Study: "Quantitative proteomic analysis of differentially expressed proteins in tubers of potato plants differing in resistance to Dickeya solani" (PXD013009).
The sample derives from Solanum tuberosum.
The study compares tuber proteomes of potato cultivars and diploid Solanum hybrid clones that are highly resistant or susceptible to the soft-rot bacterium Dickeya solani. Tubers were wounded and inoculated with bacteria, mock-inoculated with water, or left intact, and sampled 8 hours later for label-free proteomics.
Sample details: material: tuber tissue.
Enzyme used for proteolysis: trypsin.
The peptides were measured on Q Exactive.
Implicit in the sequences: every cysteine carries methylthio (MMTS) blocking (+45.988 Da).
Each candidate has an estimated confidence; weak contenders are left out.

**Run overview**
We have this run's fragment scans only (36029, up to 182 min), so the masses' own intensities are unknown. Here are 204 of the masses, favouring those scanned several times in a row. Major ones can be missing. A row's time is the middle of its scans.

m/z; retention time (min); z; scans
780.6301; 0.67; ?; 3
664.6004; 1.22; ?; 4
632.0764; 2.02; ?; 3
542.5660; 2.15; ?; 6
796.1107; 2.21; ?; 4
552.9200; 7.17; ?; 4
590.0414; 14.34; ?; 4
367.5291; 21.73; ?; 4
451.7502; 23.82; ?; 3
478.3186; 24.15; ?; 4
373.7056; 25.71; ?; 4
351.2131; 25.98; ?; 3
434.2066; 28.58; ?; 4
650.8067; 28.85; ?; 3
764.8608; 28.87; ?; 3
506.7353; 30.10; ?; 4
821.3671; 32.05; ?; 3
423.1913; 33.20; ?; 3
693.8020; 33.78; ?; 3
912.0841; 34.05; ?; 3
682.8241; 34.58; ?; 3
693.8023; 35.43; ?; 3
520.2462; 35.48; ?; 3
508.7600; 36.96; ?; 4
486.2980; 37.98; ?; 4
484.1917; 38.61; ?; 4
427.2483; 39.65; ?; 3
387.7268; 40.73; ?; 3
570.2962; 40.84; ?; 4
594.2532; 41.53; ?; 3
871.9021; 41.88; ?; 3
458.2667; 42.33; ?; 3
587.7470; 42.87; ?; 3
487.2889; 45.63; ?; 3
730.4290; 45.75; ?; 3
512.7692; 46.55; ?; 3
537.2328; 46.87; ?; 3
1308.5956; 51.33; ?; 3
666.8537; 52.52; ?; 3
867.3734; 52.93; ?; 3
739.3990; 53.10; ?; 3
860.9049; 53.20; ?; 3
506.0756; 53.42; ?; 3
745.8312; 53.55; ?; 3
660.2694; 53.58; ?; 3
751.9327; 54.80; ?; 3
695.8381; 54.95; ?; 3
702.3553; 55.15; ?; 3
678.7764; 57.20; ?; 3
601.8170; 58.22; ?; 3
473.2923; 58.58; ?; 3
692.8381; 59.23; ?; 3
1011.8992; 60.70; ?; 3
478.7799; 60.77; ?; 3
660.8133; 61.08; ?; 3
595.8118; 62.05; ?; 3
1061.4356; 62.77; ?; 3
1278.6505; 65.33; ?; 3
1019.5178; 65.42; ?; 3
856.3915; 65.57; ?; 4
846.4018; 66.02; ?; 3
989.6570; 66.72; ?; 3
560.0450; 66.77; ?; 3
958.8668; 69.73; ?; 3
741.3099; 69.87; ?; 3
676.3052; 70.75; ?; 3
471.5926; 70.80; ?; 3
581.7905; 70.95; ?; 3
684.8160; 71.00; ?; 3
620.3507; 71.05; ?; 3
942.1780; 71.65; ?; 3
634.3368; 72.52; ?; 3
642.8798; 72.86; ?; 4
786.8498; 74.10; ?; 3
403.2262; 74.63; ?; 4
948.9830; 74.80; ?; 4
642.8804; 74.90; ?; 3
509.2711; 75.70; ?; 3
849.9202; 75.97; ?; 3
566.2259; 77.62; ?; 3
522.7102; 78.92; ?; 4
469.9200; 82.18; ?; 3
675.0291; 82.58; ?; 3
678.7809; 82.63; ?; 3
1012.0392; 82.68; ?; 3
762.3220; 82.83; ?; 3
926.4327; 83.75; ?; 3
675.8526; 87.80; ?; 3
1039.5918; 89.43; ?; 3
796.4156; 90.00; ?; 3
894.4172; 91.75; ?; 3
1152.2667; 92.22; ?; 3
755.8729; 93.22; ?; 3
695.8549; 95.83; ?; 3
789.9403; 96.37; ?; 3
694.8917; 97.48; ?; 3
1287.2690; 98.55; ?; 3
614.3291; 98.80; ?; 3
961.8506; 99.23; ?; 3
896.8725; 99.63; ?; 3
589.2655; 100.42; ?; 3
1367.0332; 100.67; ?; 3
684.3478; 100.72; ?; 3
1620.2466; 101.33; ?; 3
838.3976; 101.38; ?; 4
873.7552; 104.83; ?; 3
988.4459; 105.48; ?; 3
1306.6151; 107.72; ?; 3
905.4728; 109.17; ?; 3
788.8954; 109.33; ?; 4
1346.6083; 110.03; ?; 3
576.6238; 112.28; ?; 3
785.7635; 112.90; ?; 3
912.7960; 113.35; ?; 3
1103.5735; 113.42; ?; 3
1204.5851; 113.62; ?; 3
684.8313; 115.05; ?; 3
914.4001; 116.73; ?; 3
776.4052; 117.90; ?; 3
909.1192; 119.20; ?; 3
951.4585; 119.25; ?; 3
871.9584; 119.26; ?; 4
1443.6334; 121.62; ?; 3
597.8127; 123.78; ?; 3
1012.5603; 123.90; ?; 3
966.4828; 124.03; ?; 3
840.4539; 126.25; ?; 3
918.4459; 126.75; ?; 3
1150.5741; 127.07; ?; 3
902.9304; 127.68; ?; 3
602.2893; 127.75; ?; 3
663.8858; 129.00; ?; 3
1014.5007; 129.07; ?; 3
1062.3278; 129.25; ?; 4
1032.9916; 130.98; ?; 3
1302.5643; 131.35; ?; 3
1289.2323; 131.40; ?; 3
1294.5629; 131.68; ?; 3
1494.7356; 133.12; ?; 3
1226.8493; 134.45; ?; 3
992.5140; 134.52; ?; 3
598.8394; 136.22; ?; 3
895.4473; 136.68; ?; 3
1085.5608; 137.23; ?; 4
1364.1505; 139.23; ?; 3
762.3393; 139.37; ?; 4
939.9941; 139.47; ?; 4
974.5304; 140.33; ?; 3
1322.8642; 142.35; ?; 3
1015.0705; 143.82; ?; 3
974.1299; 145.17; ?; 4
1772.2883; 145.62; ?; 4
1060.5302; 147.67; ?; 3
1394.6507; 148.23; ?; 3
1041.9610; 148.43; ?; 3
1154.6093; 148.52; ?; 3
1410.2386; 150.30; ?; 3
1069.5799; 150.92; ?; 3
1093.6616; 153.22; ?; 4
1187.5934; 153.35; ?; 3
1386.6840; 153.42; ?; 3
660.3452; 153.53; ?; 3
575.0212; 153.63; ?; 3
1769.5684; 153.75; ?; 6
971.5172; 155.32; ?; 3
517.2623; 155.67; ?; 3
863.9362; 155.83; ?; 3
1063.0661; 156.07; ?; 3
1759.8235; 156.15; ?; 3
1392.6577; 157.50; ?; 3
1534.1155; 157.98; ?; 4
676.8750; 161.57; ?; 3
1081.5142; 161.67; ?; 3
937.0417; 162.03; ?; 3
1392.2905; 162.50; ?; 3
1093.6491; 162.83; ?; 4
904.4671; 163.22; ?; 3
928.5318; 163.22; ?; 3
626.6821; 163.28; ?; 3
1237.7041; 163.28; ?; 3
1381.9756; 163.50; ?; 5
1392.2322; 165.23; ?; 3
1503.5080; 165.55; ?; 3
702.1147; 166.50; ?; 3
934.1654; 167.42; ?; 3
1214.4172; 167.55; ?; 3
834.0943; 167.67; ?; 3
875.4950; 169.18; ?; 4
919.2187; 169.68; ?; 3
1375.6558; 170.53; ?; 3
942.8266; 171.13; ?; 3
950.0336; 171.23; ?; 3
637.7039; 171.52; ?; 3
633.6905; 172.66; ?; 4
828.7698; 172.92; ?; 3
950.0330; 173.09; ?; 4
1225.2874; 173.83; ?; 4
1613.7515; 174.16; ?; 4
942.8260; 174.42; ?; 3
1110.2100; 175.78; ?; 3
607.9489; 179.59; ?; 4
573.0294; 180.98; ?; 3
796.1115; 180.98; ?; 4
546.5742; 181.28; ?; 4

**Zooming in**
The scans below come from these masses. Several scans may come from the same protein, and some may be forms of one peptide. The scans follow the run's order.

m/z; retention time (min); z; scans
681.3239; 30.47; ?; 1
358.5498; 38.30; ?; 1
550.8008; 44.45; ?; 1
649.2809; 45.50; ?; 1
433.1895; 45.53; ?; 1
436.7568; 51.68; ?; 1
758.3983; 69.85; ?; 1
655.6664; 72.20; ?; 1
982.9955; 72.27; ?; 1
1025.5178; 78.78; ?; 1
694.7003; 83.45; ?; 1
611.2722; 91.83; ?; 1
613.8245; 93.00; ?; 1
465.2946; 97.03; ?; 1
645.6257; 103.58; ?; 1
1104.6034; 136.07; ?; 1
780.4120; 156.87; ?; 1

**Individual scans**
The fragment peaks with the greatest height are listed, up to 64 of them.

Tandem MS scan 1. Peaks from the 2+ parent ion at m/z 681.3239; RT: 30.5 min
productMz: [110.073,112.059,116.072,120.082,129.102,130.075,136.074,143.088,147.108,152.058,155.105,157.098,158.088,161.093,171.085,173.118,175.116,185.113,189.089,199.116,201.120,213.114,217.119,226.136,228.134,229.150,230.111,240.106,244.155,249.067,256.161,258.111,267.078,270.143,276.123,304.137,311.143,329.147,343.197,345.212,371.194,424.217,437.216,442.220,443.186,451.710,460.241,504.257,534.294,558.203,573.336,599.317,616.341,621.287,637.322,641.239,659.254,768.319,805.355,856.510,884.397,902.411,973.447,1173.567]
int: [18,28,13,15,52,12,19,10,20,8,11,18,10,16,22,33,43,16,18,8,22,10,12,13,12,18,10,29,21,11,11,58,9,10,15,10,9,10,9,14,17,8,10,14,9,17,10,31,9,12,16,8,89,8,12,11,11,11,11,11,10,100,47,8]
Putative IDs:
1. TSSIAPSEEDTPK - 99%
Ions assigned: {"y3": 345.212, "y7": 805.355, "y8++": 451.710, "y9": 973.447, "y11": 1173.567, "b2": 189.089, "b3": 276.123, "b5": 460.241, "b9": 902.411, "y1-H2O": 129.102, "b3-H2O": 258.111, "b4-H2O": 371.194, "b9-H2O": 884.397, "a2": 161.093, "int PSEED": 558.203, "int PSEEDT": 659.254}

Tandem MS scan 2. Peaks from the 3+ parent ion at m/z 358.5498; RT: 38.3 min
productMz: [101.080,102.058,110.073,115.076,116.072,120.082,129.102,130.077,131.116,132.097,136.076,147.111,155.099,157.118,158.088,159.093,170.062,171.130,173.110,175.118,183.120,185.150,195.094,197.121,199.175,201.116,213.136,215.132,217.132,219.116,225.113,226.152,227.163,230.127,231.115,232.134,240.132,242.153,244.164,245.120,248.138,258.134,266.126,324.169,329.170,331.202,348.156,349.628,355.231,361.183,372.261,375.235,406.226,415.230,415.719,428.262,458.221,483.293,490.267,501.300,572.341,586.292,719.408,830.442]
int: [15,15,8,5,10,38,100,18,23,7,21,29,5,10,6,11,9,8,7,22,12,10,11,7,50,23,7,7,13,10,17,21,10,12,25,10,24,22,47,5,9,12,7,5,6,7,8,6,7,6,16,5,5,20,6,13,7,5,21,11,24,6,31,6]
Putative IDs:
1. IIQFAEKPK - 99%
Ions assigned: {"y1": 147.111, "y2": 244.164, "y3": 372.261, "y4": 501.300, "y5": 572.341, "y6": 719.408, "b3": 355.231, "y1-H2O": 129.102, "y2-H2O": 226.152, "y4-H2O": 483.293, "y4-H2O++": 242.153, "y7-NH3": 830.442, "y7-H2O++": 415.230, "y7-NH3++": 415.719, "int FAE": 348.156, "imm F": 120.082}

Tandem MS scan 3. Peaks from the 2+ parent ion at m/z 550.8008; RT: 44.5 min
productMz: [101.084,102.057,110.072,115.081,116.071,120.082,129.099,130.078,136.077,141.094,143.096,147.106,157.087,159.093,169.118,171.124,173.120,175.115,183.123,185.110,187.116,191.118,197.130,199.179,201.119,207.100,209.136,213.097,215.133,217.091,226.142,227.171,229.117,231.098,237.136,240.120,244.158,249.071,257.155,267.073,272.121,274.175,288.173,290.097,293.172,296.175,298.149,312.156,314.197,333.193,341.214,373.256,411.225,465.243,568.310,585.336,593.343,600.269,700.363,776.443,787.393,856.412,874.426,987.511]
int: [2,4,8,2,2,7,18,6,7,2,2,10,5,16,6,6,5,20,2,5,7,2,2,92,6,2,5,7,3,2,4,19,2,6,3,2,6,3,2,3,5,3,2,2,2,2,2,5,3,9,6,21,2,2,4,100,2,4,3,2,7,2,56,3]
Putative IDs:
1. LISSDPDVVR - 99%
Ions assigned: {"y3": 373.256, "y5": 585.336, "y5++": 293.172, "y6": 700.363, "y7": 787.393, "y8": 874.426, "y9": 987.511, "y5-NH3": 568.310, "y8-H2O": 856.412, "a2": 199.179, "int SSD": 290.097, "int PDV": 312.156, "int PDVV": 411.225}

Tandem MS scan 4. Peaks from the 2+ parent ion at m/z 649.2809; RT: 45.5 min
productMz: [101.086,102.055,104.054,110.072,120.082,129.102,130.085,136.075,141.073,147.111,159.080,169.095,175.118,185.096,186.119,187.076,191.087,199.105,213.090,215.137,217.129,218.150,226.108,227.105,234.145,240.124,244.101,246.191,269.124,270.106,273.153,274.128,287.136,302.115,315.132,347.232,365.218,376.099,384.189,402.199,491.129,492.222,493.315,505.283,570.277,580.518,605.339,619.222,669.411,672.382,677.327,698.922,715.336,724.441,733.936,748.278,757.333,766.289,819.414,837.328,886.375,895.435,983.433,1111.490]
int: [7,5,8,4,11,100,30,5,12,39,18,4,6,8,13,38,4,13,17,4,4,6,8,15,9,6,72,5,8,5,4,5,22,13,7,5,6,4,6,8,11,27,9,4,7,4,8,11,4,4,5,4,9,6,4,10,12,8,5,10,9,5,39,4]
Putative IDs:
1. GEGAPECDKFAK - 99%
Ions assigned: {"y1": 147.111, "y2": 218.150, "y3": 365.218, "y4": 493.315, "y6": 757.333, "y7": 886.375, "y8": 983.433, "y8++": 492.222, "y10": 1111.490, "b4": 315.132, "y1-H2O": 129.102, "y1-NH3": 130.085, "a4": 287.136, "int PEC": 376.099, "int PECD": 491.129, "int PECDK": 619.222, "int PECDKF": 766.289, "imm E": 102.055, "imm F": 120.082}

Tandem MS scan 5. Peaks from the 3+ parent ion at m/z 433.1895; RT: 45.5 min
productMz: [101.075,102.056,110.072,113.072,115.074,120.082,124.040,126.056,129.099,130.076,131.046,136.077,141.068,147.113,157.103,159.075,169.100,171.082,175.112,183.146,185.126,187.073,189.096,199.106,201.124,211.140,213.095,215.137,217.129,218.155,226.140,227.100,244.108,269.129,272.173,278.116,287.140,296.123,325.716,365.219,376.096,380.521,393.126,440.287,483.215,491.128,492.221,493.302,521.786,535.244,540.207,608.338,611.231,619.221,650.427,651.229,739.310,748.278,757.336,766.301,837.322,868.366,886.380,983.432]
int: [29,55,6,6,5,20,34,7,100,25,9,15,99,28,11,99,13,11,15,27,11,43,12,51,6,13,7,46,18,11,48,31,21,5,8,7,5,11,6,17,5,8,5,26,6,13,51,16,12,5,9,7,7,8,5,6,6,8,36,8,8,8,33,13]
Same neutral mass as scan 4, at another charge and at about the same time. Shared peaks include that scan's y1, y3, y6, y7, y8 and y8++.
Putative IDs:
1. GEGAPECDKFAK - 99%
Ions assigned: {"y1": 147.113, "y3": 365.219, "y5": 608.338, "y6": 757.336, "y7": 886.380, "y8": 983.432, "y8++": 492.221, "b2": 187.073, "y2-NH3": 201.124, "y7-H2O": 868.366, "y8-H2O++": 483.215, "a2": 159.075, "int CDK": 393.126, "int PECD": 491.128, "int PECDK": 619.221, "imm E": 102.056, "imm F": 120.082}

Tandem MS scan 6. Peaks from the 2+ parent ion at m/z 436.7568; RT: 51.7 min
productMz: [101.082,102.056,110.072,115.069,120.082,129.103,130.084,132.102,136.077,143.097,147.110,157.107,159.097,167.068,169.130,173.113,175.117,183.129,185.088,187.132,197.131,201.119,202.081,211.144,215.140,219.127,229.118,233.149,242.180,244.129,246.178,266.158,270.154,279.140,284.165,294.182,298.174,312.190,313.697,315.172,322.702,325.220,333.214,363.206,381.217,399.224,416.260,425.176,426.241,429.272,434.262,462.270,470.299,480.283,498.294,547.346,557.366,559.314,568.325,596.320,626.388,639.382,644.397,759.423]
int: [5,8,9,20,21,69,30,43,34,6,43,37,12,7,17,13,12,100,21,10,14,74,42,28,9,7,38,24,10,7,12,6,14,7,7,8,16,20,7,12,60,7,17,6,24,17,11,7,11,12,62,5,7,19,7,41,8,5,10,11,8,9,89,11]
Putative IDs:
1. LDPLTSVK - 99%
Ions assigned: {"y1": 147.110, "y2": 246.178, "y3": 333.214, "y4": 434.262, "y5": 547.346, "y6": 644.397, "y6++": 322.702, "y7": 759.423, "b2": 229.118, "y1-H2O": 129.103, "y1-NH3": 130.084, "y6-H2O": 626.388, "y6-H2O++": 313.697, "a3": 298.174, "int PLT-H2O": 294.182, "int PLT": 312.190, "int PLTS": 399.224, "int PLTSV": 498.294}

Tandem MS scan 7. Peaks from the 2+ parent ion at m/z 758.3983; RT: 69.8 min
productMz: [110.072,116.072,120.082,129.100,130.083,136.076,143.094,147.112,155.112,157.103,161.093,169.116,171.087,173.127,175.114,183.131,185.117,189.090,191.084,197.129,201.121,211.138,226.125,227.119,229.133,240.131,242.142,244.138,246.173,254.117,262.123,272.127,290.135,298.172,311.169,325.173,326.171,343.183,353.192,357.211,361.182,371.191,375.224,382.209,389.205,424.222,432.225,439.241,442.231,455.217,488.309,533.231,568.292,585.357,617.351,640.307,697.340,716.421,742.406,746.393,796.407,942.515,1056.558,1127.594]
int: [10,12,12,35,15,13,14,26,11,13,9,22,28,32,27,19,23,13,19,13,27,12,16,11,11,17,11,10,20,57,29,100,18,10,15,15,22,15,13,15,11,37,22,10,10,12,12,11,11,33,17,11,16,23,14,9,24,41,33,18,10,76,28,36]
Putative IDs:
1. STTVANPVEEIEVK - 99%
Ions assigned: {"y1": 147.112, "y3": 375.224, "y4": 488.309, "y5": 617.351, "y6": 746.393, "y8": 942.515, "y9": 1056.558, "y10": 1127.594, "b2": 189.090, "b3": 290.135, "b4": 389.205, "y3-H2O": 357.211, "b3-H2O": 272.127, "b4-H2O": 371.191, "b5-H2O": 442.231, "a2": 161.093, "int NPV": 311.169, "int PVE": 326.171, "int VANP": 382.209, "int PVEE": 455.217, "int PVEEIE": 697.340}

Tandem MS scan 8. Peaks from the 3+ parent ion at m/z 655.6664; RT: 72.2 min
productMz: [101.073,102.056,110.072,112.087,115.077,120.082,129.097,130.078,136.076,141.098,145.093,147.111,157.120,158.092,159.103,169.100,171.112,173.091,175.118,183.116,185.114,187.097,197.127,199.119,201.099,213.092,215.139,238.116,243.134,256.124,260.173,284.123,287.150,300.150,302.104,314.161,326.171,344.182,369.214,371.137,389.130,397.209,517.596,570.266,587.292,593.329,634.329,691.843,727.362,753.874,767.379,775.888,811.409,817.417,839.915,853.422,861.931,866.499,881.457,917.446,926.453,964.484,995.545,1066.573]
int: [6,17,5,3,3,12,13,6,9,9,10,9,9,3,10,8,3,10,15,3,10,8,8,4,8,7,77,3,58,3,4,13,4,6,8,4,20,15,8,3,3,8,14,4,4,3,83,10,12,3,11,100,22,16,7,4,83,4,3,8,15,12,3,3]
Putative IDs:
1. LETAPADFRFPTTNQTR - 99%
Ions assigned: {"y1": 175.118, "y7": 817.417, "y8": 964.484, "y10++": 634.329, "y11++": 691.843, "y12++": 727.362, "y13++": 775.888, "y14++": 811.409, "y15++": 861.931, "y16++": 926.453, "b2": 243.134, "b3": 344.182, "y1-NH3": 158.092, "y13-NH3++": 767.379, "y15-NH3++": 853.422, "y16-H2O++": 917.446, "b3-H2O": 326.171, "b4-H2O": 397.209, "a2": 215.139, "int TA": 173.091, "int PAD": 284.123, "int PADFR": 587.292, "imm E": 102.056, "imm R-NH3": 112.087, "imm F": 120.082}

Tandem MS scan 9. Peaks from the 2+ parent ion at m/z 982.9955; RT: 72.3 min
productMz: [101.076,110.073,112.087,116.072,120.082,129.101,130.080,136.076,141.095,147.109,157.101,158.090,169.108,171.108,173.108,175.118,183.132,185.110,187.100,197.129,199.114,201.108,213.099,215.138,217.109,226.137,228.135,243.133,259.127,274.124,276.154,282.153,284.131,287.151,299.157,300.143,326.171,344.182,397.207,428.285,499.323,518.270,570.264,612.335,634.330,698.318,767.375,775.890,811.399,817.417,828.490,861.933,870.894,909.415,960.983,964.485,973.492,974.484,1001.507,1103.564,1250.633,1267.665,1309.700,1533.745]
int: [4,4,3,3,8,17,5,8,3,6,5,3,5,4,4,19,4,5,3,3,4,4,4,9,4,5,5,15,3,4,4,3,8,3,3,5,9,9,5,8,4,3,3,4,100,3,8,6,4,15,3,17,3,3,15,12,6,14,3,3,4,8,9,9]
Same neutral mass as scan 8, at another charge and at about the same time. The peaks in common include that scan's b2, b3, y1, y7, y8, y10++, y13++ and y15++.
Putative IDs:
1. LETAPADFRFPTTNQTR - 99%
Ions assigned: {"y1": 175.118, "y4": 518.270, "y7": 817.417, "y8": 964.485, "y10": 1267.665, "y10++": 634.330, "y13++": 775.890, "y15++": 861.933, "b2": 243.133, "b3": 344.182, "b9": 1001.507, "y9-NH3": 1103.564, "y10-NH3": 1250.633, "y13-NH3": 1533.745, "y13-NH3++": 767.375, "b3-H2O": 326.171, "b4-H2O": 397.207, "a2": 215.138, "precursor-NH3++": 974.484, "imm R-NH3": 112.087, "imm F": 120.082}

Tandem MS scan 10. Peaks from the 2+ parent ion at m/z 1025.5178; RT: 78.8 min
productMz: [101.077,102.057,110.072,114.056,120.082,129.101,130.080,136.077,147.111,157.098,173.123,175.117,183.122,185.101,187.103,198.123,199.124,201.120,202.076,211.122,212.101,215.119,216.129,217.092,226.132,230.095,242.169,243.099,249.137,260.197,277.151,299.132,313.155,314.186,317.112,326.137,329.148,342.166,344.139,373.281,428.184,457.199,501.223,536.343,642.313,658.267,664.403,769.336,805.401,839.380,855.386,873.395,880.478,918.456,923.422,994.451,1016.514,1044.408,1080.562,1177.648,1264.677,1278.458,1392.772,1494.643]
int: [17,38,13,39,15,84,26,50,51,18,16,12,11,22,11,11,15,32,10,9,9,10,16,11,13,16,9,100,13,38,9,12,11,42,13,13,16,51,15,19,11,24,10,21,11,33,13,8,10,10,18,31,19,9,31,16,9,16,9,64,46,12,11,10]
Putative IDs:
1. [Acetyl]-AEVDNSKSPSLSEQYLLK - 99%
Ions assigned: {"y1": 147.111, "y2": 260.197, "y3": 373.281, "y4": 536.343, "y5": 664.403, "y7": 880.478, "y10": 1177.648, "y11": 1264.677, "y12": 1392.772, "b1": 114.056, "b2": 243.099, "b3": 342.166, "b6": 658.267, "b8": 873.395, "b15++": 839.380, "y1-H2O": 129.101, "b7-NH3": 769.336, "b8-H2O": 855.386, "precursor-H2O++": 1016.514, "int DNS": 317.112, "int VDN": 329.148, "int PSLSEQ": 642.313, "imm Y": 136.077}

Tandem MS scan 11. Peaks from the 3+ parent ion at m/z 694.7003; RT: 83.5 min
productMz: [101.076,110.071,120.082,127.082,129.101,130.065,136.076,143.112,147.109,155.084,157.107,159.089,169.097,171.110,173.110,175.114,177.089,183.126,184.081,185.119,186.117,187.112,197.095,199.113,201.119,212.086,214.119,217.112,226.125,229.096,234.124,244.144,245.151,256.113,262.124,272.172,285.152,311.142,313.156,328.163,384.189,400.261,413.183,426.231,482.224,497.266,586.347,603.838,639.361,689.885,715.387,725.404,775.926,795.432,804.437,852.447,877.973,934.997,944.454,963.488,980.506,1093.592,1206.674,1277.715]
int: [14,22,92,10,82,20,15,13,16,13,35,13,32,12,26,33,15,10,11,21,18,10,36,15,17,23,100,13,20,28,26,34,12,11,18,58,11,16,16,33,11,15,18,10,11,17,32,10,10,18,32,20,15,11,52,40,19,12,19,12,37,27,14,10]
Putative IDs:
1. VNNFGTATALIQHEWRPK - 99%
Ions assigned: {"y4": 586.347, "y5": 715.387, "y6": 852.447, "y7": 980.506, "y8": 1093.592, "y9": 1206.674, "y9++": 603.838, "y10": 1277.715, "y10++": 639.361, "y11++": 689.885, "y12++": 725.404, "y13++": 775.926, "y14++": 804.437, "y15++": 877.973, "y16++": 934.997, "b2": 214.119, "b3": 328.163, "y7-NH3": 963.488, "y14-H2O++": 795.432, "b2-NH3": 197.095, "int NN": 229.096, "imm H": 110.071, "imm F": 120.082, "imm W": 159.089}

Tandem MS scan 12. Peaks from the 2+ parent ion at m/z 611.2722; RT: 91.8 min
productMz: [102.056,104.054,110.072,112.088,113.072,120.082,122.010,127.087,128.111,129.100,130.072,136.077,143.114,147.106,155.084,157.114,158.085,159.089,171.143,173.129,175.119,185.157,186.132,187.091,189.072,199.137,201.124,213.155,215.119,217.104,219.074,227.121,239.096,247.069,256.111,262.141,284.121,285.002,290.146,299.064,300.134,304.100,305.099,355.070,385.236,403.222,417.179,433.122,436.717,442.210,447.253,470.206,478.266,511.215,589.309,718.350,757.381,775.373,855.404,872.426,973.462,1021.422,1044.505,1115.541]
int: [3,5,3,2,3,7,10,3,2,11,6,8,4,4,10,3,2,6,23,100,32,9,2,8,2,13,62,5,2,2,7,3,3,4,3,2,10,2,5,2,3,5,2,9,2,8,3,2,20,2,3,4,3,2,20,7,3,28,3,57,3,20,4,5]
Putative IDs:
1. SLCPGEWIDR - 99%
Ions assigned: {"y1": 175.119, "y2": 290.146, "y4": 589.309, "y5": 718.350, "y6": 775.373, "y7": 872.426, "y7++": 436.717, "y8": 1021.422, "y8++": 511.215, "b2": 201.124, "y7-NH3": 855.404, "a2": 173.129, "int CPGE": 433.122, "int PGEW": 470.206, "imm E": 102.056, "imm R-NH3": 112.088, "imm W": 159.089}

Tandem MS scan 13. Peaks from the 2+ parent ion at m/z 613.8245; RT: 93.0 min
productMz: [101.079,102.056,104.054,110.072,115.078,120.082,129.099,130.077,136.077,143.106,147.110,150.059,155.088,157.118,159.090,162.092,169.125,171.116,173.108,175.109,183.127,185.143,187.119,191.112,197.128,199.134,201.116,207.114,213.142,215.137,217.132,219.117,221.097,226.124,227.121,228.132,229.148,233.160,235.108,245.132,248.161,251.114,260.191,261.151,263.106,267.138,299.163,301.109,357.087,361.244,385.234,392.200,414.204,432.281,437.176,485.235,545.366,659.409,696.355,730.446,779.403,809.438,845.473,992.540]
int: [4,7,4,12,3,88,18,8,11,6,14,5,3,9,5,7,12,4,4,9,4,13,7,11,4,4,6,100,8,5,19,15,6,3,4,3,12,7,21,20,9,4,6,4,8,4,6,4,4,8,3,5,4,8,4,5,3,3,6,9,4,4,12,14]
Putative IDs:
1. SFFDANLALTK - 99%
Ions assigned: {"y2": 248.161, "y3": 361.244, "y4": 432.281, "y5": 545.366, "y6": 659.409, "y7": 730.446, "y8": 845.473, "y9": 992.540, "b2": 235.108, "a2": 207.114, "int LT-H2O": 197.128, "int LT": 215.137, "int NL": 228.132, "imm F": 120.082}

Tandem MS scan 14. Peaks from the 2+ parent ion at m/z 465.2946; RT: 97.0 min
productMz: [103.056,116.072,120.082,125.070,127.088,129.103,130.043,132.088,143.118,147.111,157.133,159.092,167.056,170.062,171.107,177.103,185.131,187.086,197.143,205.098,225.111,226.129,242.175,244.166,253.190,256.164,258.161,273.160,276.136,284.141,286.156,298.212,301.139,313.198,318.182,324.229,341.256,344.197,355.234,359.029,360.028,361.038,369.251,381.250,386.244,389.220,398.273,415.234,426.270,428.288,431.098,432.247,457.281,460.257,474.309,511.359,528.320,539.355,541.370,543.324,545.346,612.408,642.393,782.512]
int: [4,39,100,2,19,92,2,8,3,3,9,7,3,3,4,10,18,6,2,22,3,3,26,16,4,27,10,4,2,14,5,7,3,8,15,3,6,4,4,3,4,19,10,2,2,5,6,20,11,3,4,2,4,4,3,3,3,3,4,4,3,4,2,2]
Putative IDs:
1. FGLALALKP - 99%
Ions assigned: {"y1": 116.072, "y2": 244.166, "y4": 428.288, "y5": 541.370, "y6": 612.408, "y8": 782.512, "b2": 205.098, "b3": 318.182, "b4": 389.220, "b2-H2O": 187.086, "a2": 177.103, "int ALA": 256.164, "int LAL": 298.212, "int GLAL": 355.234, "int LALA": 369.251, "imm F": 120.082}

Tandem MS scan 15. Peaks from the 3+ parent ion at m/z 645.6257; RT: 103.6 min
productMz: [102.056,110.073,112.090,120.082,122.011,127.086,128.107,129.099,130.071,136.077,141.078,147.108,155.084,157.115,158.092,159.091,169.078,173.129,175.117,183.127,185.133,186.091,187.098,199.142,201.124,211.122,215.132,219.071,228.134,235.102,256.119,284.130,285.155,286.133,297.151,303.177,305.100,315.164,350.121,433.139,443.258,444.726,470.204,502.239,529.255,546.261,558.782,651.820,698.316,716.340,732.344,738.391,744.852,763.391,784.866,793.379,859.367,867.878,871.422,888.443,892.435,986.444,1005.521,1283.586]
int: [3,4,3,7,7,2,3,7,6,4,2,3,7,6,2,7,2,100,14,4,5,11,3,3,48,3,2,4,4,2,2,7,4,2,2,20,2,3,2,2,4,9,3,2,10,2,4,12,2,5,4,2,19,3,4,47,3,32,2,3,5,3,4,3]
Against scan 12, the neutral mass is about 713.33 Da heavier. Shared peaks include scan 12's b2 and y1. Moved by the same mass, divided by the ion's charge: that scan's y7++ to 793.379 (y12++ here), y8++ to 867.878 (y13++ here).
Putative IDs:
1. SLCPGEWIDRWNEQR - 99%
Ions assigned: {"y1": 175.117, "y2": 303.177, "y4": 546.261, "y5": 732.344, "y6": 888.443, "y6++": 444.726, "y7++": 502.239, "y8++": 558.782, "y9++": 651.820, "y10++": 716.340, "y11++": 744.852, "y12++": 793.379, "y12+++": 529.255, "y13++": 867.878, "b2": 201.124, "b3": 350.121, "y1-NH3": 158.092, "y6-NH3": 871.422, "y7-NH3": 986.444, "y12-NH3++": 784.866, "y13-NH3++": 859.367, "a2": 173.129, "int PGEW": 470.204, "int PGEWID": 698.316, "imm E": 102.056, "imm W": 159.091}

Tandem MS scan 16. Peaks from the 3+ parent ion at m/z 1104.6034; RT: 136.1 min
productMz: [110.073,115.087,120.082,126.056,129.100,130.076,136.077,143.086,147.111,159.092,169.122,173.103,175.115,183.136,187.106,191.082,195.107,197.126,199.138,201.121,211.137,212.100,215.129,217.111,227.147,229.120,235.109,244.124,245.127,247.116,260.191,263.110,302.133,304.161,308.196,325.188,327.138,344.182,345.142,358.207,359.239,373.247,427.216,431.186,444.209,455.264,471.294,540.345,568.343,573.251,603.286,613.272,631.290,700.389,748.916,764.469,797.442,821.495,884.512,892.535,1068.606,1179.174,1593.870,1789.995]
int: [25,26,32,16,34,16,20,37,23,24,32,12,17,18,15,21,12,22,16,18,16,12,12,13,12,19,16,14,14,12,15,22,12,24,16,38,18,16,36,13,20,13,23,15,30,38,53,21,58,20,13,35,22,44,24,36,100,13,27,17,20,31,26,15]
Putative IDs:
1. GSAATGWPVQPPLFIPVPPPPHPAIAELDAIR - 90%
Ions assigned: {"y3": 359.239, "y10": 1068.606, "y13++": 700.389, "y14++": 748.916, "y15": 1593.870, "y15++": 797.442, "y17": 1789.995, "y22++": 1179.174, "b7": 631.290, "b7-H2O": 613.272, "a7": 603.286, "int PPL": 308.196, "int PVQ": 325.188, "int PPLF": 455.264, "int PLFI": 471.294, "imm H": 110.073, "imm F": 120.082, "imm W": 159.092}

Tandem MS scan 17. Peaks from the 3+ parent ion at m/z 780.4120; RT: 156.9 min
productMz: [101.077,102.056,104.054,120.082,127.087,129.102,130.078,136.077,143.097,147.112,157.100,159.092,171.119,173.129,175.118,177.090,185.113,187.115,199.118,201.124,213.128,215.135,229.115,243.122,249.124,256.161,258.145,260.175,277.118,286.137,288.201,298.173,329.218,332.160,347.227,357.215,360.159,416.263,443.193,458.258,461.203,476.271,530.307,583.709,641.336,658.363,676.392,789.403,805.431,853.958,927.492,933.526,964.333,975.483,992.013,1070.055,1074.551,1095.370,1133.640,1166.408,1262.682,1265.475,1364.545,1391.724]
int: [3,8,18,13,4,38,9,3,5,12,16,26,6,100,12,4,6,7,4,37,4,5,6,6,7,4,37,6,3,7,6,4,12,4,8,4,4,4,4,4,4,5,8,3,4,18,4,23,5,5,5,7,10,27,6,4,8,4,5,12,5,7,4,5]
Putative IDs:
1. SLGVEFTTLEESIKETVESLK - 99%
Ions assigned: {"y1": 147.112, "y3": 347.227, "y4": 476.271, "y6": 676.392, "y7": 805.431, "y8": 933.526, "y10": 1133.640, "y11": 1262.682, "y12": 1391.724, "y15++": 853.958, "y16++": 927.492, "y17++": 992.013, "y19++": 1070.055, "b2": 201.124, "b3": 258.145, "b4": 357.215, "y1-H2O": 129.102, "y3-H2O": 329.218, "y4-H2O": 458.258, "a2": 173.129, "int FT": 249.124, "int EF": 277.118, "int GVE": 286.137, "imm E": 102.056, "imm F": 120.082}

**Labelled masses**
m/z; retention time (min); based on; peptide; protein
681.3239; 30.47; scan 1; TSSIAPSEEDTPK; a variant or close relative of Cytochrome C oxidase polypeptide vib (M1BI72)
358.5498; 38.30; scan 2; IIQFAEKPK; AGPS2
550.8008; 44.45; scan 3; LISSDPDVVR; Copper ion binding protein (A0ABQ7W7Z5)
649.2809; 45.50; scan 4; GEGAPECDKFAK; Cytochrome C oxidase polypeptide vib (M1BI72)
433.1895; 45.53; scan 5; GEGAPECDKFAK; Cytochrome C oxidase polypeptide vib (M1BI72)
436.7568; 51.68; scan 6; LDPLTSVK; Mitochondrial outer membrane protein porin of 34 kDa (P42055)
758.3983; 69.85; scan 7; STTVANPVEEIEVK; Cytochrome C oxidase polypeptide vib (M1BI72)
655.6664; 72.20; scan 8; LETAPADFRFPTTNQTR; Cytochrome C oxidase polypeptide vib (M1BI72)
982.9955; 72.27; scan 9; LETAPADFRFPTTNQTR; Cytochrome C oxidase polypeptide vib (M1BI72)
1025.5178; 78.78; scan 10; [Acetyl]-AEVDNSKSPSLSEQYLLK; Cytochrome C oxidase polypeptide vib (M1BI72)
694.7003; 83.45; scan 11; VNNFGTATALIQHEWRPK; a variant or close relative of Mitochondrial outer membrane protein porin of 34 kDa (P42055)
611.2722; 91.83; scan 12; SLCPGEWIDR; Cytochrome C oxidase polypeptide vib (M1BI72)
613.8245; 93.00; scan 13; SFFDANLALTK; AGPS2
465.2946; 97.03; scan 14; FGLALALKP; Mitochondrial outer membrane protein porin of 34 kDa (P42055)
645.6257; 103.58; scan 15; SLCPGEWIDRWNEQR; Cytochrome C oxidase polypeptide vib (M1BI72)
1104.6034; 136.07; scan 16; GSAATGWPVQPPLFIPVPPPPHPAIAELDAIR; Copper ion binding protein (A0ABQ7W7Z5)
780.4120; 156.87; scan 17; SLGVEFTTLEESIKETVESLK; NAD-dependent epimerase/dehydratase domain-containing protein (A0ABQ7WJI2)

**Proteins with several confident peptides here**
- Scans 1, 4, 5, 7, 8, 9, 10, 12 and 15: 7 peptides of Cytochrome C oxidase polypeptide vib (LOC102594500, M1BI72) or of its close relatives.
- Scans 2 and 13: 2 peptides of Glucose-1-phosphate adenylyltransferase large subunit 2, chloroplastic/amyloplastic (AGPS2, P55242). These scans cover residues 262-270 and 355-365 of its 519 residues.
- Scans 3 and 16: 2 peptides of Copper ion binding protein (KY290_008295, A0ABQ7W7Z5). These scans cover residues 46-87 of its 177 residues.
- Scans 6, 11 and 14: 3 peptides of Mitochondrial outer membrane protein porin of 34 kDa (P42055) or of its close relatives.